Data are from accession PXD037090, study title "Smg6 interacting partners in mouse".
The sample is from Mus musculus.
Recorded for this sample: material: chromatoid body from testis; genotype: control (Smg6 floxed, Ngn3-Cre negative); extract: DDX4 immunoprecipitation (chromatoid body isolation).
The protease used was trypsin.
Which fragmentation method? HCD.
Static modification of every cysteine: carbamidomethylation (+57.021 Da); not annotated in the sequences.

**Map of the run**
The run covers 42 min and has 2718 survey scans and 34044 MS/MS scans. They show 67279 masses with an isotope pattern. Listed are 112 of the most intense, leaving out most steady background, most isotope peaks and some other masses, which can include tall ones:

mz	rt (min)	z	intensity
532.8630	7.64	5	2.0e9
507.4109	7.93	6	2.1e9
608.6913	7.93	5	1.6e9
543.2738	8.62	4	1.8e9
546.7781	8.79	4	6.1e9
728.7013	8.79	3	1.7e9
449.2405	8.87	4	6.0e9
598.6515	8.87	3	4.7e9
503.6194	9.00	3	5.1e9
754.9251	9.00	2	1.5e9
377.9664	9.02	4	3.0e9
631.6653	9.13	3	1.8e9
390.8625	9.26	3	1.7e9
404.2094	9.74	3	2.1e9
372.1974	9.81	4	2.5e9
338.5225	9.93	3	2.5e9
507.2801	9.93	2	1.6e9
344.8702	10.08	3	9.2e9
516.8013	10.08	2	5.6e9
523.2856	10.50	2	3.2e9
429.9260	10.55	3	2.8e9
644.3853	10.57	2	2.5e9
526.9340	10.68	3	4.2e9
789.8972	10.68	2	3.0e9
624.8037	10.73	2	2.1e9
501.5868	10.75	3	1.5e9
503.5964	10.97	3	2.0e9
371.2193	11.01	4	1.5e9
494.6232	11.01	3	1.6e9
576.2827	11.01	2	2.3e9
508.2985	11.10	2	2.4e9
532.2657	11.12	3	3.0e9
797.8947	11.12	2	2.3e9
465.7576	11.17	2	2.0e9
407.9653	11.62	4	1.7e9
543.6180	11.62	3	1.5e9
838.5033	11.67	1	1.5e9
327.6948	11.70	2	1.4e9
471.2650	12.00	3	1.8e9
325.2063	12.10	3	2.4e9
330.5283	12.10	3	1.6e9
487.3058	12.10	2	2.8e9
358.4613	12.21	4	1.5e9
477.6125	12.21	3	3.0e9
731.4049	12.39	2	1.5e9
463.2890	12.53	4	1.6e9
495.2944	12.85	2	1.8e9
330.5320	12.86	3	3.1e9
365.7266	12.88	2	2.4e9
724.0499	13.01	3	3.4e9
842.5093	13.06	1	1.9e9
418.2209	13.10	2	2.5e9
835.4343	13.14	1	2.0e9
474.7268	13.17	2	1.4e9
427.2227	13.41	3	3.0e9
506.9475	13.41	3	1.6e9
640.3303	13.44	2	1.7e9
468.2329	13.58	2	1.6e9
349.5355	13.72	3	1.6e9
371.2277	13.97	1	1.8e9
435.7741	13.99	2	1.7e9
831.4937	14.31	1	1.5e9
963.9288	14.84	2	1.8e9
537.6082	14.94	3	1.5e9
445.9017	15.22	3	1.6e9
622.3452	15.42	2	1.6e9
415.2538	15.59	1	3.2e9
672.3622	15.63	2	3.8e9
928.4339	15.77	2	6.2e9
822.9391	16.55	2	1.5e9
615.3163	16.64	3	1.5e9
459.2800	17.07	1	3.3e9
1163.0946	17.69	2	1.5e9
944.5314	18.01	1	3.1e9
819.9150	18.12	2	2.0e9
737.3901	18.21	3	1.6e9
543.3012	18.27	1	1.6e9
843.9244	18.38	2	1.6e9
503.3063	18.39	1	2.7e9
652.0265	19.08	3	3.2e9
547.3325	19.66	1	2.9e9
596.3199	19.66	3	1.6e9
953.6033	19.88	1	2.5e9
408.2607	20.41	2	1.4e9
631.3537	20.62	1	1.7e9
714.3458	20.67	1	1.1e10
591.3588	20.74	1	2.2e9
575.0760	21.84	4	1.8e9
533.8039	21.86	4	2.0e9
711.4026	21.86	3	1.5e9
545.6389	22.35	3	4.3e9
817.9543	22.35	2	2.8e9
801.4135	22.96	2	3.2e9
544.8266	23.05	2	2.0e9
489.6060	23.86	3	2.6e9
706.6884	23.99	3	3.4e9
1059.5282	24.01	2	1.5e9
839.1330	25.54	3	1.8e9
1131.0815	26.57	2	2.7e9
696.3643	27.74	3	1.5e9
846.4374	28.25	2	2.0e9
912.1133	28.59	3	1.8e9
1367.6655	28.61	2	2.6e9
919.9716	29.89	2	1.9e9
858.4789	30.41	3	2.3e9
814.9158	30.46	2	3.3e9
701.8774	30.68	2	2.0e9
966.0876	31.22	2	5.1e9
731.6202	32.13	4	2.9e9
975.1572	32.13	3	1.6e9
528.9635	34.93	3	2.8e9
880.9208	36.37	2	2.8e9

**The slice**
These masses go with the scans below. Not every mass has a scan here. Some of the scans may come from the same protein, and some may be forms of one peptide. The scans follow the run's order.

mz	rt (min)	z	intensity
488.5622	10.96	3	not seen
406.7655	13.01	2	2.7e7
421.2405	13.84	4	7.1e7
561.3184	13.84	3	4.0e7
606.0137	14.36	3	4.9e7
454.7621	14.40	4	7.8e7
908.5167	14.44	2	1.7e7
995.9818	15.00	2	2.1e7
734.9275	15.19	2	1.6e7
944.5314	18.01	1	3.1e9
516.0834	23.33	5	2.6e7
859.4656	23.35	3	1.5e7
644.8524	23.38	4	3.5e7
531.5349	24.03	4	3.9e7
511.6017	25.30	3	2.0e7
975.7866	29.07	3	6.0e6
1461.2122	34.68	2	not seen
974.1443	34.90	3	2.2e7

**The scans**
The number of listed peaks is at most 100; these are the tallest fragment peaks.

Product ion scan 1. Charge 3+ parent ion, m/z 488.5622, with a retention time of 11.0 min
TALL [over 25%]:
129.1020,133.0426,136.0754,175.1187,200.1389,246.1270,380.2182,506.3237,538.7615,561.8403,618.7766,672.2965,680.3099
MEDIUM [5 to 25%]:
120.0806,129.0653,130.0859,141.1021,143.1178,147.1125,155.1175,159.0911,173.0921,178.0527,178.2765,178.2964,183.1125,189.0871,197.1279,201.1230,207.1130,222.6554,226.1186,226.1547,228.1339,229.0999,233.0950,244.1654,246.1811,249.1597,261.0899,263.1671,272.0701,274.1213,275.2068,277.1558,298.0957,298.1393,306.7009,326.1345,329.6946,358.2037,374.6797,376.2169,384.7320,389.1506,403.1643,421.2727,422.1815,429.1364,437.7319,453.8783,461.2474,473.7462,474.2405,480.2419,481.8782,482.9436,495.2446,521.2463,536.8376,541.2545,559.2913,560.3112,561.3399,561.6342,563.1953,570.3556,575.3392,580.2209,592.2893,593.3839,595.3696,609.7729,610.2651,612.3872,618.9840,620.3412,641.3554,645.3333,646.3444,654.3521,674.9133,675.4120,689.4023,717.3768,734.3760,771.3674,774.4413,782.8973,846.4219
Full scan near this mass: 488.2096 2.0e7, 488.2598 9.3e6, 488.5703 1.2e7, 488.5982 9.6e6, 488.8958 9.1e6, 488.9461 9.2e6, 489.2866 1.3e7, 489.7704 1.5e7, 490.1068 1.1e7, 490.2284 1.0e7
Matches:
  NLCSDDTPMVRR - secure
Protein: Serine/threonine-protein phosphatase 2A 65 kDa regulatory subunit A alpha isoform (Ppp2r1a, Q76MZ3)
Interpreted peaks:
m/z 133.04: C(cam) immonium
m/z 175.12: y1
m/z 200.14: a2
m/z 228.13: b2
m/z 329.69: y5(2+)
m/z 380.22: y6(2+)
m/z 437.73: y7(2+)
m/z 495.24: y8(2+)
m/z 538.76: y9(2+)
m/z 609.77: y10-18(2+)
m/z 610.27: y10-17(2+)
m/z 618.78: y10(2+)
m/z 641.36: y5-17

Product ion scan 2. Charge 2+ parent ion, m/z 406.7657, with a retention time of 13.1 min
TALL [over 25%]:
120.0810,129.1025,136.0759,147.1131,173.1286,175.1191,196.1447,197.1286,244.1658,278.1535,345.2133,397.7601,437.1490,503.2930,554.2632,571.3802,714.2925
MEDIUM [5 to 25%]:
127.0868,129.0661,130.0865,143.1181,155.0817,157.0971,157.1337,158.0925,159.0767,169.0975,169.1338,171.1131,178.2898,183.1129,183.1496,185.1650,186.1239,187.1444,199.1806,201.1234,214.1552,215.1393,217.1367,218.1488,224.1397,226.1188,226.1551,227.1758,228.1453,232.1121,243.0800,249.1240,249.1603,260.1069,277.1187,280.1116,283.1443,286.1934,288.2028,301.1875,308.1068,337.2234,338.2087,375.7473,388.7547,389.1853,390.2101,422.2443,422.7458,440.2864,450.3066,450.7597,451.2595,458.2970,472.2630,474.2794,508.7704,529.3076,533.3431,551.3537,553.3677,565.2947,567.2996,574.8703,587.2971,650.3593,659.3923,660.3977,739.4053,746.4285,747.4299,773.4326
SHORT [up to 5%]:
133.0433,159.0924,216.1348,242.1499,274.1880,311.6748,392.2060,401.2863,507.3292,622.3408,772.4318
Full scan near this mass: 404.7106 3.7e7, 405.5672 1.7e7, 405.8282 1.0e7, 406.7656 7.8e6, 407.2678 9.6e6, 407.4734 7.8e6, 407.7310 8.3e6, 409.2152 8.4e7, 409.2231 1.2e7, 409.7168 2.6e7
Matches:
  QILLTPK - secure
Protein: Beta-gamma crystallin domain containing 3 (Crybg3, A0A338P6N4)
Interpreted peaks:
m/z 129.10: y1-18
m/z 130.09: y1-17
m/z 147.11: y1
m/z 214.16: a2
m/z 224.14: b2-18
m/z 226.16: y2-18
m/z 242.15: b2
m/z 244.17: y2
m/z 286.19: y5(2+)
m/z 337.22: b3-18
m/z 338.21: b3-17
m/z 345.21: y3
m/z 397.76: p-18(2+)
m/z 440.29: y4-18
m/z 450.31: b4-18
m/z 458.30: y4
m/z 551.35: b5-18
m/z 553.37: y5-18
m/z 571.38: y5

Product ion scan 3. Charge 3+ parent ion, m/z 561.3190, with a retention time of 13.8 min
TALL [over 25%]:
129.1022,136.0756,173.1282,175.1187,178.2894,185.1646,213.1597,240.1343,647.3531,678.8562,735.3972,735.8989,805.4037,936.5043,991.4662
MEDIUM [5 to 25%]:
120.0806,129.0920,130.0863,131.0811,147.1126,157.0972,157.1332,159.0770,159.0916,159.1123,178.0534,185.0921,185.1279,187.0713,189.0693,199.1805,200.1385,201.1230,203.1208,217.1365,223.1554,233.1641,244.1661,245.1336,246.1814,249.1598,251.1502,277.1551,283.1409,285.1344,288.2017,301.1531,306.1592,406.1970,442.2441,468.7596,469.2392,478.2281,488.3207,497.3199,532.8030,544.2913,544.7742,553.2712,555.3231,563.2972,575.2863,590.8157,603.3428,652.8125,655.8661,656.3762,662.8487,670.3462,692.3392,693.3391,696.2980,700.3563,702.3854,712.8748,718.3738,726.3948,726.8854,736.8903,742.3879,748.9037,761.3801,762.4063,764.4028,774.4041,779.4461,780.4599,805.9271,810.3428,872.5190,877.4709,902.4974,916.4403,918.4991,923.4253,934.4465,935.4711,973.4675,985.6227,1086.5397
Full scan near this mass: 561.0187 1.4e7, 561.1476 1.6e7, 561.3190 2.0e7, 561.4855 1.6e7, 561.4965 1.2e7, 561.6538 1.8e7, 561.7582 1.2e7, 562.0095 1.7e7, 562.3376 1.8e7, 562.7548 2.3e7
Matches:
  VILYEKPHFLGHTK - secure
Protein: Beta-gamma crystallin domain containing 3 (Crybg3, A0A338P6N4)
Interpreted peaks:
m/z 120.08: F immonium
m/z 129.10: y1-18
m/z 130.09: y1-17
m/z 136.08: Y immonium
m/z 147.11: y1
m/z 185.16: a2
m/z 213.16: b2
m/z 406.20: int. LYE
m/z 442.24: y4
m/z 468.76: y8(2+)
m/z 532.80: y9(2+)
m/z 555.32: y5
m/z 670.35: y11-17(2+)
m/z 678.86: y11(2+)
m/z 726.39: y12-18(2+)
m/z 726.89: y12-17(2+)
m/z 735.40: y12(2+)
m/z 735.90: y12(2+) M+1
m/z 918.50: y8-18
m/z 936.50: y8

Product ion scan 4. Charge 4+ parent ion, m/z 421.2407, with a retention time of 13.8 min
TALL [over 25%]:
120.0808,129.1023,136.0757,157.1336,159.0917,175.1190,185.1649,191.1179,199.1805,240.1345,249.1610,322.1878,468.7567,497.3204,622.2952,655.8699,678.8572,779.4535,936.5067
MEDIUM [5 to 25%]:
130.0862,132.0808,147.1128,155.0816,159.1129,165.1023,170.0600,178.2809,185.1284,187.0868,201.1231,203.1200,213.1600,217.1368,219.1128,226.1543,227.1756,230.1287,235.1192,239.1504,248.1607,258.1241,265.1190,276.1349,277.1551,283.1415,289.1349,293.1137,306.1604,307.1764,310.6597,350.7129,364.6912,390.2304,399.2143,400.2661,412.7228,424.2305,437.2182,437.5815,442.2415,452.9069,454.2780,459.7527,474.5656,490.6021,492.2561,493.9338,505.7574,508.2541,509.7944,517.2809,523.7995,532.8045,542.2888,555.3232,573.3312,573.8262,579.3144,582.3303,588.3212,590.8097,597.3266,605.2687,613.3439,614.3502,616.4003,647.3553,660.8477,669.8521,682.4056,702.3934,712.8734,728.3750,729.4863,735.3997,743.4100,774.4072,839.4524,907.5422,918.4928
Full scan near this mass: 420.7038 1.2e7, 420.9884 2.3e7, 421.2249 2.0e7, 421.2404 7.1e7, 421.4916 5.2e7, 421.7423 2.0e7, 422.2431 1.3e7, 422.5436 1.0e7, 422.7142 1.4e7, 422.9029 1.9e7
Same neutral mass as scan 3, in a different charge state and at about the same time. The peaks in common include that scan's y1, y4, y5, y8, y8(2+), y9(2+), y11(2+) and y12(2+).
Matches:
  VILYEKPHFLGHTK - secure
Protein: Beta-gamma crystallin domain containing 3 (Crybg3, A0A338P6N4)
Interpreted peaks:
m/z 120.08: F immonium
m/z 129.10: y1-18
m/z 130.09: y1-17
m/z 136.08: Y immonium
m/z 147.11: y1
m/z 185.16: a2
m/z 213.16: b2
m/z 248.16: y2
m/z 424.23: y4-18
m/z 442.24: y4
m/z 452.91: y11(3+)
m/z 459.75: y8-18(2+)
m/z 468.76: y8(2+)
m/z 490.60: y12(3+)
m/z 492.26: int. EKPH
m/z 523.80: y9-18(2+)
m/z 532.80: y9(2+)
m/z 555.32: y5
m/z 588.32: y10-18(2+)
m/z 597.33: y10(2+)
m/z 669.85: y11-18(2+)
m/z 678.86: y11(2+)
m/z 702.39: y6
m/z 735.40: y12(2+)
m/z 839.45: y7
m/z 918.49: y8-18
m/z 936.51: y8

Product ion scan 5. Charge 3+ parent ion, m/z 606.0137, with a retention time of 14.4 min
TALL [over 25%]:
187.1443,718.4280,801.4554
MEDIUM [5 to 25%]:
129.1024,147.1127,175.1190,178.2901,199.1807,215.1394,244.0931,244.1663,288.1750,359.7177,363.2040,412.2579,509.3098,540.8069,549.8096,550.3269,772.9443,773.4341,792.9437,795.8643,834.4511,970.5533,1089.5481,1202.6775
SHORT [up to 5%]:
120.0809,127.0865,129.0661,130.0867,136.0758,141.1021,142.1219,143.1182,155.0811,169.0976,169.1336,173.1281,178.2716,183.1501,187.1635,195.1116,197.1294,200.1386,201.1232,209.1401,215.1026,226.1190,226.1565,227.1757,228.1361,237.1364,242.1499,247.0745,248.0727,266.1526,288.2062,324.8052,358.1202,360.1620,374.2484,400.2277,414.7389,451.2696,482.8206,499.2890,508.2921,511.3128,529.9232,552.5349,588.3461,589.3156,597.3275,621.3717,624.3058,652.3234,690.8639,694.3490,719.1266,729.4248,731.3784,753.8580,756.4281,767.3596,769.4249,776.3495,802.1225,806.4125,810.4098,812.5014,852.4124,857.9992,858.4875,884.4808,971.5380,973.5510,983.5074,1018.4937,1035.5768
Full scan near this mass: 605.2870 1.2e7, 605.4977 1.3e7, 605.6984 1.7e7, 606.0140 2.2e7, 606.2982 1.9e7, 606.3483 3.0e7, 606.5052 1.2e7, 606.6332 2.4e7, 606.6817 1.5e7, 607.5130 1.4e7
Matches:
  TIGSVRPMKQPAVYIR - secure
Protein: Beta-gamma crystallin domain containing 3 (Crybg3, A0A338P6N4)
Interpreted peaks:
m/z 136.08: Y immonium
m/z 141.10: int. PA-28
m/z 169.10: int. PA
m/z 175.12: y1
m/z 187.14: a2
m/z 197.13: b2-18
m/z 215.14: b2
m/z 226.12: int. QP
m/z 244.17: a3
m/z 288.21: y2
m/z 359.72: y6(2+)
m/z 451.27: y3
m/z 540.81: b10-18(2+)
m/z 549.81: b10(2+)
m/z 621.37: y5
m/z 718.43: y6
m/z 729.42: y12(2+)
m/z 772.94: y13(2+)
m/z 792.94: y14-17(2+)
m/z 801.46: y14(2+)
m/z 858.00: y15(2+)
m/z 970.55: b9
m/z 1202.68: y10

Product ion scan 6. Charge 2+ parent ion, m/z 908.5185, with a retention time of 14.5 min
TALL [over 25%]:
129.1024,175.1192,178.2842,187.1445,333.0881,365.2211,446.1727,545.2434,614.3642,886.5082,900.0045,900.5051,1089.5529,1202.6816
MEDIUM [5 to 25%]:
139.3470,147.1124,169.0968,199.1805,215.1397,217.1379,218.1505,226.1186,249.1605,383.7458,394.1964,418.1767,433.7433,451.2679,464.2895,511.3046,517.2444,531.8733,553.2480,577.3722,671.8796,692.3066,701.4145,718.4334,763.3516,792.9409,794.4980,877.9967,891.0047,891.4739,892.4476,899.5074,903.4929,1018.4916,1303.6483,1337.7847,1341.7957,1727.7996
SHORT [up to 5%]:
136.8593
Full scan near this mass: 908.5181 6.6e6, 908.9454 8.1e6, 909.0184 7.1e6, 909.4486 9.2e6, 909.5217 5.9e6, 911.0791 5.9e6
The same neutral mass as scan 5, in a different charge state and at about the same time. Shared peaks include that scan's b2, y1, y3, y6 and y10.
Matches:
  TIGSVRPMKQPAVYIR - probable
Protein: Beta-gamma crystallin domain containing 3 (Crybg3, A0A338P6N4)
Interpreted peaks:
m/z 175.12: y1
m/z 187.14: a2
m/z 215.14: b2
m/z 451.27: y3
m/z 614.36: b6
m/z 718.43: y6
m/z 792.94: y14-17(2+)
m/z 899.51: p-18(2+)
m/z 900.00: p-17(2+)
m/z 900.51: p-17(2+) M+1
m/z 1202.68: y10

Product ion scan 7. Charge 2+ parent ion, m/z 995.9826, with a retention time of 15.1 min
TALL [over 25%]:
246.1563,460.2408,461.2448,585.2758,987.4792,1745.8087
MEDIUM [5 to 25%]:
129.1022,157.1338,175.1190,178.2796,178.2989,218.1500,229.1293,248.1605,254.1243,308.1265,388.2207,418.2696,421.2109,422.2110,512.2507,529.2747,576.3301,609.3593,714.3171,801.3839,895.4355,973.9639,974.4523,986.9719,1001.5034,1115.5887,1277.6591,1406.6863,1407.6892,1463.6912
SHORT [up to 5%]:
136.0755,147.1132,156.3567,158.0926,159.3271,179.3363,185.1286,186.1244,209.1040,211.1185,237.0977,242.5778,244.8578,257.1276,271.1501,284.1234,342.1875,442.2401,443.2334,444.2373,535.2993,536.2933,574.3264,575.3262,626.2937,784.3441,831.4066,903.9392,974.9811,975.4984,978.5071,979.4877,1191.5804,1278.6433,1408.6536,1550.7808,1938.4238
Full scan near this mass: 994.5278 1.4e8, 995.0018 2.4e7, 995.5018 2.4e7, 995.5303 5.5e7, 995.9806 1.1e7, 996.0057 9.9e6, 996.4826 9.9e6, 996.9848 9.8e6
Matches:
  NRAQDEYLTVTGNPADAR - secure
Protein: Beta-gamma crystallin domain containing 3 (Crybg3, A0A338P6N4)
Interpreted peaks:
m/z 136.08: Y immonium
m/z 158.09: y1-17
m/z 175.12: y1
m/z 229.13: y2-17
m/z 246.16: y2
m/z 254.12: b2-17
m/z 271.15: b2
m/z 284.12: int. PAD
m/z 342.19: b3
m/z 512.25: y5-17
m/z 529.27: y5
m/z 585.28: b5
m/z 626.29: y6-17
m/z 714.32: b6
m/z 801.38: y8
m/z 986.97: p-18(2+)
m/z 987.48: p-17(2+)
m/z 1001.50: y10
m/z 1277.66: y12
m/z 1406.69: y13
m/z 1407.69: y13 M+1
m/z 1745.81: b16

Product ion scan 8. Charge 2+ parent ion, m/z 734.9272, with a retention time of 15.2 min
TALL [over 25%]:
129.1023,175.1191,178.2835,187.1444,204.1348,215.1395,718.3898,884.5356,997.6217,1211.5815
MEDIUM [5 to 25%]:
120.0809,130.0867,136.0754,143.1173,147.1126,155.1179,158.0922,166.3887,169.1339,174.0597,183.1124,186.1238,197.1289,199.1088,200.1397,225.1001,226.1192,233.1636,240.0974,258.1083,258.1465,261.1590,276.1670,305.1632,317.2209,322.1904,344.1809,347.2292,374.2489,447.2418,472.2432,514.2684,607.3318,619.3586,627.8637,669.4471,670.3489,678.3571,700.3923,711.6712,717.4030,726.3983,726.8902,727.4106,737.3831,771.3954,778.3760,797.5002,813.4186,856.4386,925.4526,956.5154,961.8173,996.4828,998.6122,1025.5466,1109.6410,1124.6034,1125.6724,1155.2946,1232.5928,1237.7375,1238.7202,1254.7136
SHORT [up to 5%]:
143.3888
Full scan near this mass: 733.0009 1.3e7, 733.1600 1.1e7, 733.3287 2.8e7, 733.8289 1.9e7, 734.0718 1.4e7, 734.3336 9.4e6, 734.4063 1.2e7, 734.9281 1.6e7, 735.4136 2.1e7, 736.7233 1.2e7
Matches:
  TLEQLSQRPVLGK - secure
Protein: Protein downstream neighbor of Son (Donson, Q9QXP4)
Interpreted peaks:
m/z 129.10: y1-18
m/z 130.09: y1-17
m/z 147.11: y1
m/z 186.12: y2-18
m/z 187.14: a2
m/z 197.13: b2-18
m/z 204.13: y2
m/z 215.14: b2
m/z 317.22: y3
m/z 344.18: b3
m/z 472.24: b4
m/z 619.36: y11-17(2+)
m/z 627.86: y11(2+)
m/z 669.45: y6
m/z 797.50: y7
m/z 884.54: y8
m/z 956.52: b8
m/z 997.62: y9
m/z 1125.67: y10
m/z 1254.71: y11

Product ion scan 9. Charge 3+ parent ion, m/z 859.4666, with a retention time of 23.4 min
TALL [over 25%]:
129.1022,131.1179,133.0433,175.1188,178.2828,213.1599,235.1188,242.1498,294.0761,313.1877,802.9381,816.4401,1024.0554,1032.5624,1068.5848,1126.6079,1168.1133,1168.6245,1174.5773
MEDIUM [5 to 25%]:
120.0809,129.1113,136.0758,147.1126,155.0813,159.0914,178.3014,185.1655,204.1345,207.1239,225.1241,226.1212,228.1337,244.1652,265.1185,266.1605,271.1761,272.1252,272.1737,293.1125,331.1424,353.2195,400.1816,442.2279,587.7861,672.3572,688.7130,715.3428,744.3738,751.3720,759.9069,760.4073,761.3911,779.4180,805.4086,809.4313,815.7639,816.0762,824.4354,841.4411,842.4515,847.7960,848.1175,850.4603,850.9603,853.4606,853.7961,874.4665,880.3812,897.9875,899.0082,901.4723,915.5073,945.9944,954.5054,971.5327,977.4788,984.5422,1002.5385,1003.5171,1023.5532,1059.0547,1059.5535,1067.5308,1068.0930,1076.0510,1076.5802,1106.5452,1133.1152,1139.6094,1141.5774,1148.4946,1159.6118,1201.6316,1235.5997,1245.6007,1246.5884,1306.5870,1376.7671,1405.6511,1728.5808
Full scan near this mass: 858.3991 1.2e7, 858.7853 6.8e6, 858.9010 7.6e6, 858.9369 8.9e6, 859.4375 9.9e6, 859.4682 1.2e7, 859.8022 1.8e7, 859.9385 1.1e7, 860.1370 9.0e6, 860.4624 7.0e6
Matches:
  LQAEAPHIVVGTPGRVFDMLNRR - probable
Protein: Eukaryotic initiation factor 4A-II (Eif4a2, P10630)
Interpreted peaks:
m/z 120.08: F immonium
m/z 129.11: R immonium
m/z 175.12: y1
m/z 225.12: b2-17
m/z 242.15: b2
m/z 272.13: int. AEA
m/z 313.19: b3
m/z 400.18: int. QAEA
m/z 442.23: b4
m/z 672.36: y5-17
m/z 759.91: y13(2+)
m/z 760.41: y13(2+) M+1
m/z 809.43: y14(2+)
m/z 842.45: b8-18
m/z 850.46: y15-17(2+)
m/z 850.96: y15-17(2+) M+1
m/z 853.46: p-18(3+)
m/z 853.80: p-17(3+)
m/z 915.51: y16(2+)
m/z 1023.55: y18-18(2+)
m/z 1024.06: y18-17(2+)
m/z 1032.56: y18(2+)
m/z 1059.55: y19-17(2+)
m/z 1068.09: y19(2+)
m/z 1159.61: y21-17(2+)
m/z 1168.11: y21(2+)
m/z 1168.62: y21(2+) M+1
m/z 1201.63: b22(2+)

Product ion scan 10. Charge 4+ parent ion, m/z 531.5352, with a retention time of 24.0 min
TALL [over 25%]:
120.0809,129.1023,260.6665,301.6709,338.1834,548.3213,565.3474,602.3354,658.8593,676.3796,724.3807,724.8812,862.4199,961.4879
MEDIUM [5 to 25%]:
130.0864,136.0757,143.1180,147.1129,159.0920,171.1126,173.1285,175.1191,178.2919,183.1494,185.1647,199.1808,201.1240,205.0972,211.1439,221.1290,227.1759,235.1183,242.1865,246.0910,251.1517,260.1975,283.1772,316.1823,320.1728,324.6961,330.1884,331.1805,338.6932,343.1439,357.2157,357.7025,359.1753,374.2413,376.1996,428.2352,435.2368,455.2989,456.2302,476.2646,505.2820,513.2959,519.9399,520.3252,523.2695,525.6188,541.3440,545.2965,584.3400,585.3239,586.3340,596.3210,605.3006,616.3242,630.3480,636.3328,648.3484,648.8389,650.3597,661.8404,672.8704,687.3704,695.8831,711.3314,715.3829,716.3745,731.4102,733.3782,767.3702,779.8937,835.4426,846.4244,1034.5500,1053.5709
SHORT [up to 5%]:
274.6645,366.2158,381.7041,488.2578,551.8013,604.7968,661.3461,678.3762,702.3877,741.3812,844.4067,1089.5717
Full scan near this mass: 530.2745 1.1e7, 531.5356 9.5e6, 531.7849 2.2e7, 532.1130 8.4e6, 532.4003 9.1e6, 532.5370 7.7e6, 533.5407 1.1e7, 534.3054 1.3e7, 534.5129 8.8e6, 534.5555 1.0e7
Matches:
  SLHPLQMGGLKVEMPMNLK - secure
Protein: Beta-gamma crystallin domain containing 3 (Crybg3, A0A338P6N4)
Interpreted peaks:
m/z 129.10: y1-18
m/z 130.09: y1-17
m/z 143.12: int. GL-28
m/z 147.11: y1
m/z 171.11: int. GL
m/z 173.13: a2
m/z 183.15: int. PL-28
m/z 201.12: b2
m/z 211.14: int. PL
m/z 235.12: int. HP
m/z 242.19: y2-18
m/z 246.09: int. MN
m/z 251.15: int. LH
m/z 260.20: y2
m/z 274.66: b5(2+)
m/z 301.67: y5(2+)
m/z 320.17: b3-18
m/z 338.18: b3
m/z 338.69: b6(2+)
m/z 343.14: int. PMN
m/z 357.22: y3-17
m/z 359.18: int. MNL
m/z 374.24: y3
m/z 435.24: b4
m/z 456.23: int. PMNL
m/z 476.26: int. HPLQ
m/z 488.26: y4-17
m/z 505.28: y4
m/z 520.33: a5
m/z 545.30: y9(2+)
m/z 548.32: b5
m/z 602.34: y5
m/z 630.35: y11(2+)
m/z 658.86: y12(2+)
m/z 676.38: b6
m/z 687.37: b13-17(2+)
m/z 695.88: b13(2+)
m/z 724.38: y13(2+)
m/z 724.88: y13(2+) M+1
m/z 733.38: y6
m/z 779.89: y14-17(2+)
m/z 844.41: y7-18
m/z 846.42: b8-18
m/z 862.42: y7
m/z 961.49: y8
m/z 1034.55: b10

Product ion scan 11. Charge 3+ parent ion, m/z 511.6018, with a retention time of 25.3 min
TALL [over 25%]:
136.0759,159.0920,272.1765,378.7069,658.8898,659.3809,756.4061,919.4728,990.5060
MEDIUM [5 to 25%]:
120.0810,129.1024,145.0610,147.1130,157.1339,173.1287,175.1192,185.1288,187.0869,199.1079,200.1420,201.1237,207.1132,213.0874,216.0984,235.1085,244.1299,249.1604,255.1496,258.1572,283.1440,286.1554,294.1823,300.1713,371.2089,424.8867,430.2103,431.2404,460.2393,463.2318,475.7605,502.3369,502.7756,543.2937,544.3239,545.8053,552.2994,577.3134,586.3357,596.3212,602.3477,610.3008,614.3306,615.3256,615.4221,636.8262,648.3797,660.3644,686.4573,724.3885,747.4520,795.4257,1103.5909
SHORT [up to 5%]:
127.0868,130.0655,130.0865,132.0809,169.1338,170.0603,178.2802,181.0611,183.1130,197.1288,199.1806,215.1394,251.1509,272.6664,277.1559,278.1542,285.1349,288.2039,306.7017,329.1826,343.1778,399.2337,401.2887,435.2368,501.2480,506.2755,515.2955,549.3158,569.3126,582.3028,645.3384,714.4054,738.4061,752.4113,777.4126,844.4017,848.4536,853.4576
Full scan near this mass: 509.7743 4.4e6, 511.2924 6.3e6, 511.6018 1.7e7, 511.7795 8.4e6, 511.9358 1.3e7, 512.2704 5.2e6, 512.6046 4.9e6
Matches:
  SGVWLAYPDIHFK - secure
Protein: Beta-gamma crystallin domain containing 3 (Crybg3, A0A338P6N4)
Interpreted peaks:
m/z 120.08: F immonium
m/z 129.10: y1-18
m/z 130.09: y1-17
m/z 136.08: Y immonium
m/z 145.06: b2
m/z 147.11: y1
m/z 157.13: int. LA-28
m/z 159.09: W immonium
m/z 185.13: int. LA
m/z 207.11: int. AY-28
m/z 213.09: int. PD
m/z 235.11: int. AY
m/z 244.13: b3
m/z 251.15: int. IH
m/z 272.18: int. WL-28
m/z 272.67: y4(2+)
m/z 277.16: y2-17
m/z 285.13: int. HF
m/z 286.16: int. VW
m/z 294.18: y2
m/z 300.17: int. WL
m/z 343.18: int. GVW
m/z 371.21: int. WLA
m/z 378.71: y6(2+)
m/z 430.21: b4
m/z 431.24: y3
m/z 460.24: y7(2+)
m/z 463.23: int. PDIH
m/z 515.30: a5
m/z 543.29: b5
m/z 544.32: y4
m/z 552.30: y9(2+)
m/z 586.34: a6
m/z 596.32: b6-18
m/z 610.30: int. PDIHF
m/z 614.33: b6
m/z 636.83: y10-17(2+)
m/z 645.34: y10(2+)
m/z 756.41: y6
m/z 919.47: y7
m/z 990.51: y8
m/z 1103.59: y9

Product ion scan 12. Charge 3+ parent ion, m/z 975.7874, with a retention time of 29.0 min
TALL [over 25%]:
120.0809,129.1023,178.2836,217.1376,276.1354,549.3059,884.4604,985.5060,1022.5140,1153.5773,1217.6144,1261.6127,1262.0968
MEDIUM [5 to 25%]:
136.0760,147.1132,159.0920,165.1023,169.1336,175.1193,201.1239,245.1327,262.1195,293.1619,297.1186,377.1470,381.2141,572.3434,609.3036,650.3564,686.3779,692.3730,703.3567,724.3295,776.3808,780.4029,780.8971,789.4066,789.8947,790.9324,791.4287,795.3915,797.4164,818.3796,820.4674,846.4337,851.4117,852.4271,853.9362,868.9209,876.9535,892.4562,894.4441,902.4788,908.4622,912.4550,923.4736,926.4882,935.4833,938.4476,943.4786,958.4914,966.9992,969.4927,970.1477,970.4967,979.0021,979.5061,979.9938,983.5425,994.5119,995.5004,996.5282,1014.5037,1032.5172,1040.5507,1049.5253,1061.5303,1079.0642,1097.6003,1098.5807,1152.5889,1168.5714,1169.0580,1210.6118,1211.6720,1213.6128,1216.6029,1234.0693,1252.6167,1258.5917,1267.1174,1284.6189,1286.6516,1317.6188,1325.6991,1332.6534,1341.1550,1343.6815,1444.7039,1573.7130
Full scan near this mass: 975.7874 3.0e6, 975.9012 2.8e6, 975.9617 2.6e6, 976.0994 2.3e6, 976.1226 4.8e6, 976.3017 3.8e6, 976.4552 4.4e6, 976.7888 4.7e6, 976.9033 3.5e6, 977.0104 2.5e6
Matches:
  AGFQGECIDFVKECADLTSFTPASFK - secure
Protein: Beta-gamma crystallin domain containing 3 (Crybg3, A0A338P6N4)
Interpreted peaks:
m/z 120.08: F immonium
m/z 129.10: y1-18
m/z 147.11: y1
m/z 276.14: b3
m/z 381.21: y3
m/z 549.31: y5
m/z 650.36: y6
m/z 780.40: y7-17
m/z 797.42: y7
m/z 851.41: y15(2+)
m/z 884.46: y8
m/z 985.51: y9
m/z 1098.58: y10
m/z 1168.57: y20(2+)
m/z 1213.61: y11
m/z 1444.70: y13
m/z 1573.71: y14

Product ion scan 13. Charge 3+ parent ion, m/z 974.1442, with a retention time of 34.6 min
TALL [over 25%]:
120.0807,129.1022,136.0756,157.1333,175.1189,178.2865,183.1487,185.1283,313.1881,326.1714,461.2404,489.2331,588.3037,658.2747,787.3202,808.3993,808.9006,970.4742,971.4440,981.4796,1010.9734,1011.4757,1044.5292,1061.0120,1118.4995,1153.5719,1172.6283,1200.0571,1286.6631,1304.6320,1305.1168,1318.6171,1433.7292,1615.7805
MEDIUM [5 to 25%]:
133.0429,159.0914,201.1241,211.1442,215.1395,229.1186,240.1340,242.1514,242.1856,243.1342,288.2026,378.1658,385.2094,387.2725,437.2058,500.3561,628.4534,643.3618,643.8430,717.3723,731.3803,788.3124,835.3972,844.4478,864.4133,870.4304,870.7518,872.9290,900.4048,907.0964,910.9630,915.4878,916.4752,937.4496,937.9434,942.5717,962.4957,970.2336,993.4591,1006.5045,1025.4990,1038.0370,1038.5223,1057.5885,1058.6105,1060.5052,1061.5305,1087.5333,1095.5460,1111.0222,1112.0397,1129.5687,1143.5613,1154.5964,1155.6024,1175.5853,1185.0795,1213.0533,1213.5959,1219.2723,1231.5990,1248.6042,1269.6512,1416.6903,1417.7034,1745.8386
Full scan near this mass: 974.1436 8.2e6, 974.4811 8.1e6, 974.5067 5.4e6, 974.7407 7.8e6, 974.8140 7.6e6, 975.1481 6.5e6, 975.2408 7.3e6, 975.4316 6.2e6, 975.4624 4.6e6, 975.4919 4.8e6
Matches:
  ALQPIDYVFEEPSISLFALEHCEGR - secure
Protein: Beta-gamma crystallin domain containing 3 (Crybg3, A0A338P6N4)
Interpreted peaks:
m/z 120.08: F immonium
m/z 133.04: C(cam) immonium
m/z 136.08: Y immonium
m/z 157.13: a2
m/z 175.12: y1
m/z 185.13: b2
m/z 313.19: b3
m/z 326.17: int. PID
m/z 378.17: int. DYV
m/z 385.21: int. PSIS
m/z 461.24: int. FALE
m/z 489.23: int. PIDY
m/z 588.30: int. PIDYV
m/z 658.27: y5
m/z 787.32: y6
m/z 808.40: y14(2+)
m/z 808.90: y14(2+) M+1
m/z 864.41: y15-17(2+)
m/z 872.93: y15(2+)
m/z 900.40: y7
m/z 937.45: y16(2+)
m/z 937.94: y16(2+) M+1
m/z 971.44: y8
m/z 1010.97: y17(2+)
m/z 1011.48: y17(2+) M+1
m/z 1060.51: y18(2+)
m/z 1061.01: y18(2+) M+1
m/z 1118.50: y9
m/z 1213.60: y10-18
m/z 1231.60: y10
m/z 1304.63: y22(2+)
m/z 1318.62: y11
m/z 1416.69: y24-17(2+)
m/z 1615.78: y14

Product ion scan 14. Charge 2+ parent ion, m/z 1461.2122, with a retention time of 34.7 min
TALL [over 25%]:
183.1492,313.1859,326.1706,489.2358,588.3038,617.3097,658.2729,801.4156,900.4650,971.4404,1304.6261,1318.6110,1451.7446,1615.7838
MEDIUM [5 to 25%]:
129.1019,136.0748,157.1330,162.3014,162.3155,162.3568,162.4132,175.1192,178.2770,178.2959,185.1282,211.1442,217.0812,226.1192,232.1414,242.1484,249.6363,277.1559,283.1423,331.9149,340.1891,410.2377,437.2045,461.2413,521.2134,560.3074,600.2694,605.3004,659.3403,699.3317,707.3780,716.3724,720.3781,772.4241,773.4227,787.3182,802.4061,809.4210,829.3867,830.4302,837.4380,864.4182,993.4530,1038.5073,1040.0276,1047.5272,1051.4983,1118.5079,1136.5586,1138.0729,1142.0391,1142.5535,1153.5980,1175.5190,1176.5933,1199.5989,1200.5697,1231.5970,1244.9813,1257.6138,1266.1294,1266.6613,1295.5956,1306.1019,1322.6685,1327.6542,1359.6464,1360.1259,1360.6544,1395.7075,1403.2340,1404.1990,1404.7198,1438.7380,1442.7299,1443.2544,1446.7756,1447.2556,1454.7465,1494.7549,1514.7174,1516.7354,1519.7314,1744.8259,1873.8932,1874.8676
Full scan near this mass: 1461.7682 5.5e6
Matches:
  ALQPIDYVFEEPSISLFALEHCEGR selected as M+1 - secure
Protein: Beta-gamma crystallin domain containing 3 (Crybg3, A0A338P6N4)
Interpreted peaks:
m/z 136.07: Y immonium
m/z 157.13: a2
m/z 175.12: y1
m/z 185.13: b2
m/z 232.14: y2
m/z 313.19: b3
m/z 326.17: int. PID
m/z 410.24: b4
m/z 461.24: int. FALE
m/z 489.24: int. PIDY
m/z 521.21: y4
m/z 588.30: int. PIDYV
m/z 658.27: y5
m/z 773.42: a7
m/z 787.32: y6
m/z 801.42: b7
m/z 864.42: y15-17(2+)
m/z 900.47: b8
m/z 971.44: y8
m/z 1051.50: y18-18(2+)
m/z 1118.51: y9
m/z 1142.04: y19(2+)
m/z 1176.59: b10
m/z 1231.60: y10
m/z 1295.60: y22-18(2+)
m/z 1304.63: y22(2+)
m/z 1318.61: y11
m/z 1359.65: y23-18(2+)
m/z 1360.13: y23-17(2+)
m/z 1615.78: y14
m/z 1744.83: y15
m/z 1873.89: y16

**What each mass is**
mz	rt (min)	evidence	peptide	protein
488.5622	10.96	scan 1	NLCSDDTPMVRR	Ppp2r1a
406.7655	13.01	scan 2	QILLTPK	Crybg3
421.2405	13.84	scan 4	VILYEKPHFLGHTK	Crybg3
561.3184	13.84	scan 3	VILYEKPHFLGHTK	Crybg3
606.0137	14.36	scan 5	TIGSVRPMKQPAVYIR	Crybg3
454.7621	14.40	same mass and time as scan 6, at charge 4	TIGSVRPMKQPAVYIR	Crybg3
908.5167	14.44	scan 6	TIGSVRPMKQPAVYIR	Crybg3
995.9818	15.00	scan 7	NRAQDEYLTVTGNPADAR	Crybg3
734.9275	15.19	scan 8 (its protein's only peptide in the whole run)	TLEQLSQRPVLGK	Donson (rests on one peptide)
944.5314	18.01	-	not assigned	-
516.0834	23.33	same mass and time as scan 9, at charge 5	LQAEAPHIVVGTPGRVFDMLNRR	Eif4a2
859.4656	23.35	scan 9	LQAEAPHIVVGTPGRVFDMLNRR	Eif4a2
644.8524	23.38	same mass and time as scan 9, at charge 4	LQAEAPHIVVGTPGRVFDMLNRR	Eif4a2
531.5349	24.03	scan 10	SLHPLQMGGLKVEMPMNLK	Crybg3
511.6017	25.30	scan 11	SGVWLAYPDIHFK	Crybg3
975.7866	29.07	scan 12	AGFQGECIDFVKECADLTSFTPASFK	Crybg3
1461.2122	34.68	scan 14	ALQPIDYVFEEPSISLFALEHCEGR selected as M+1	Crybg3
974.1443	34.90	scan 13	ALQPIDYVFEEPSISLFALEHCEGR	Crybg3

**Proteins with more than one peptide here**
- Scans 2, 3, 4, 5, 6, 7, 10, 11, 12, 13 and 14: 8 peptides of Beta-gamma crystallin domain containing 3 (Crybg3, A0A338P6N4). These scans cover residues 2408-2420, 2442-2474, 2656-2681, 2723-2747, 2789-2795, 2808-2823 and 2826-2843 of its 2952 residues.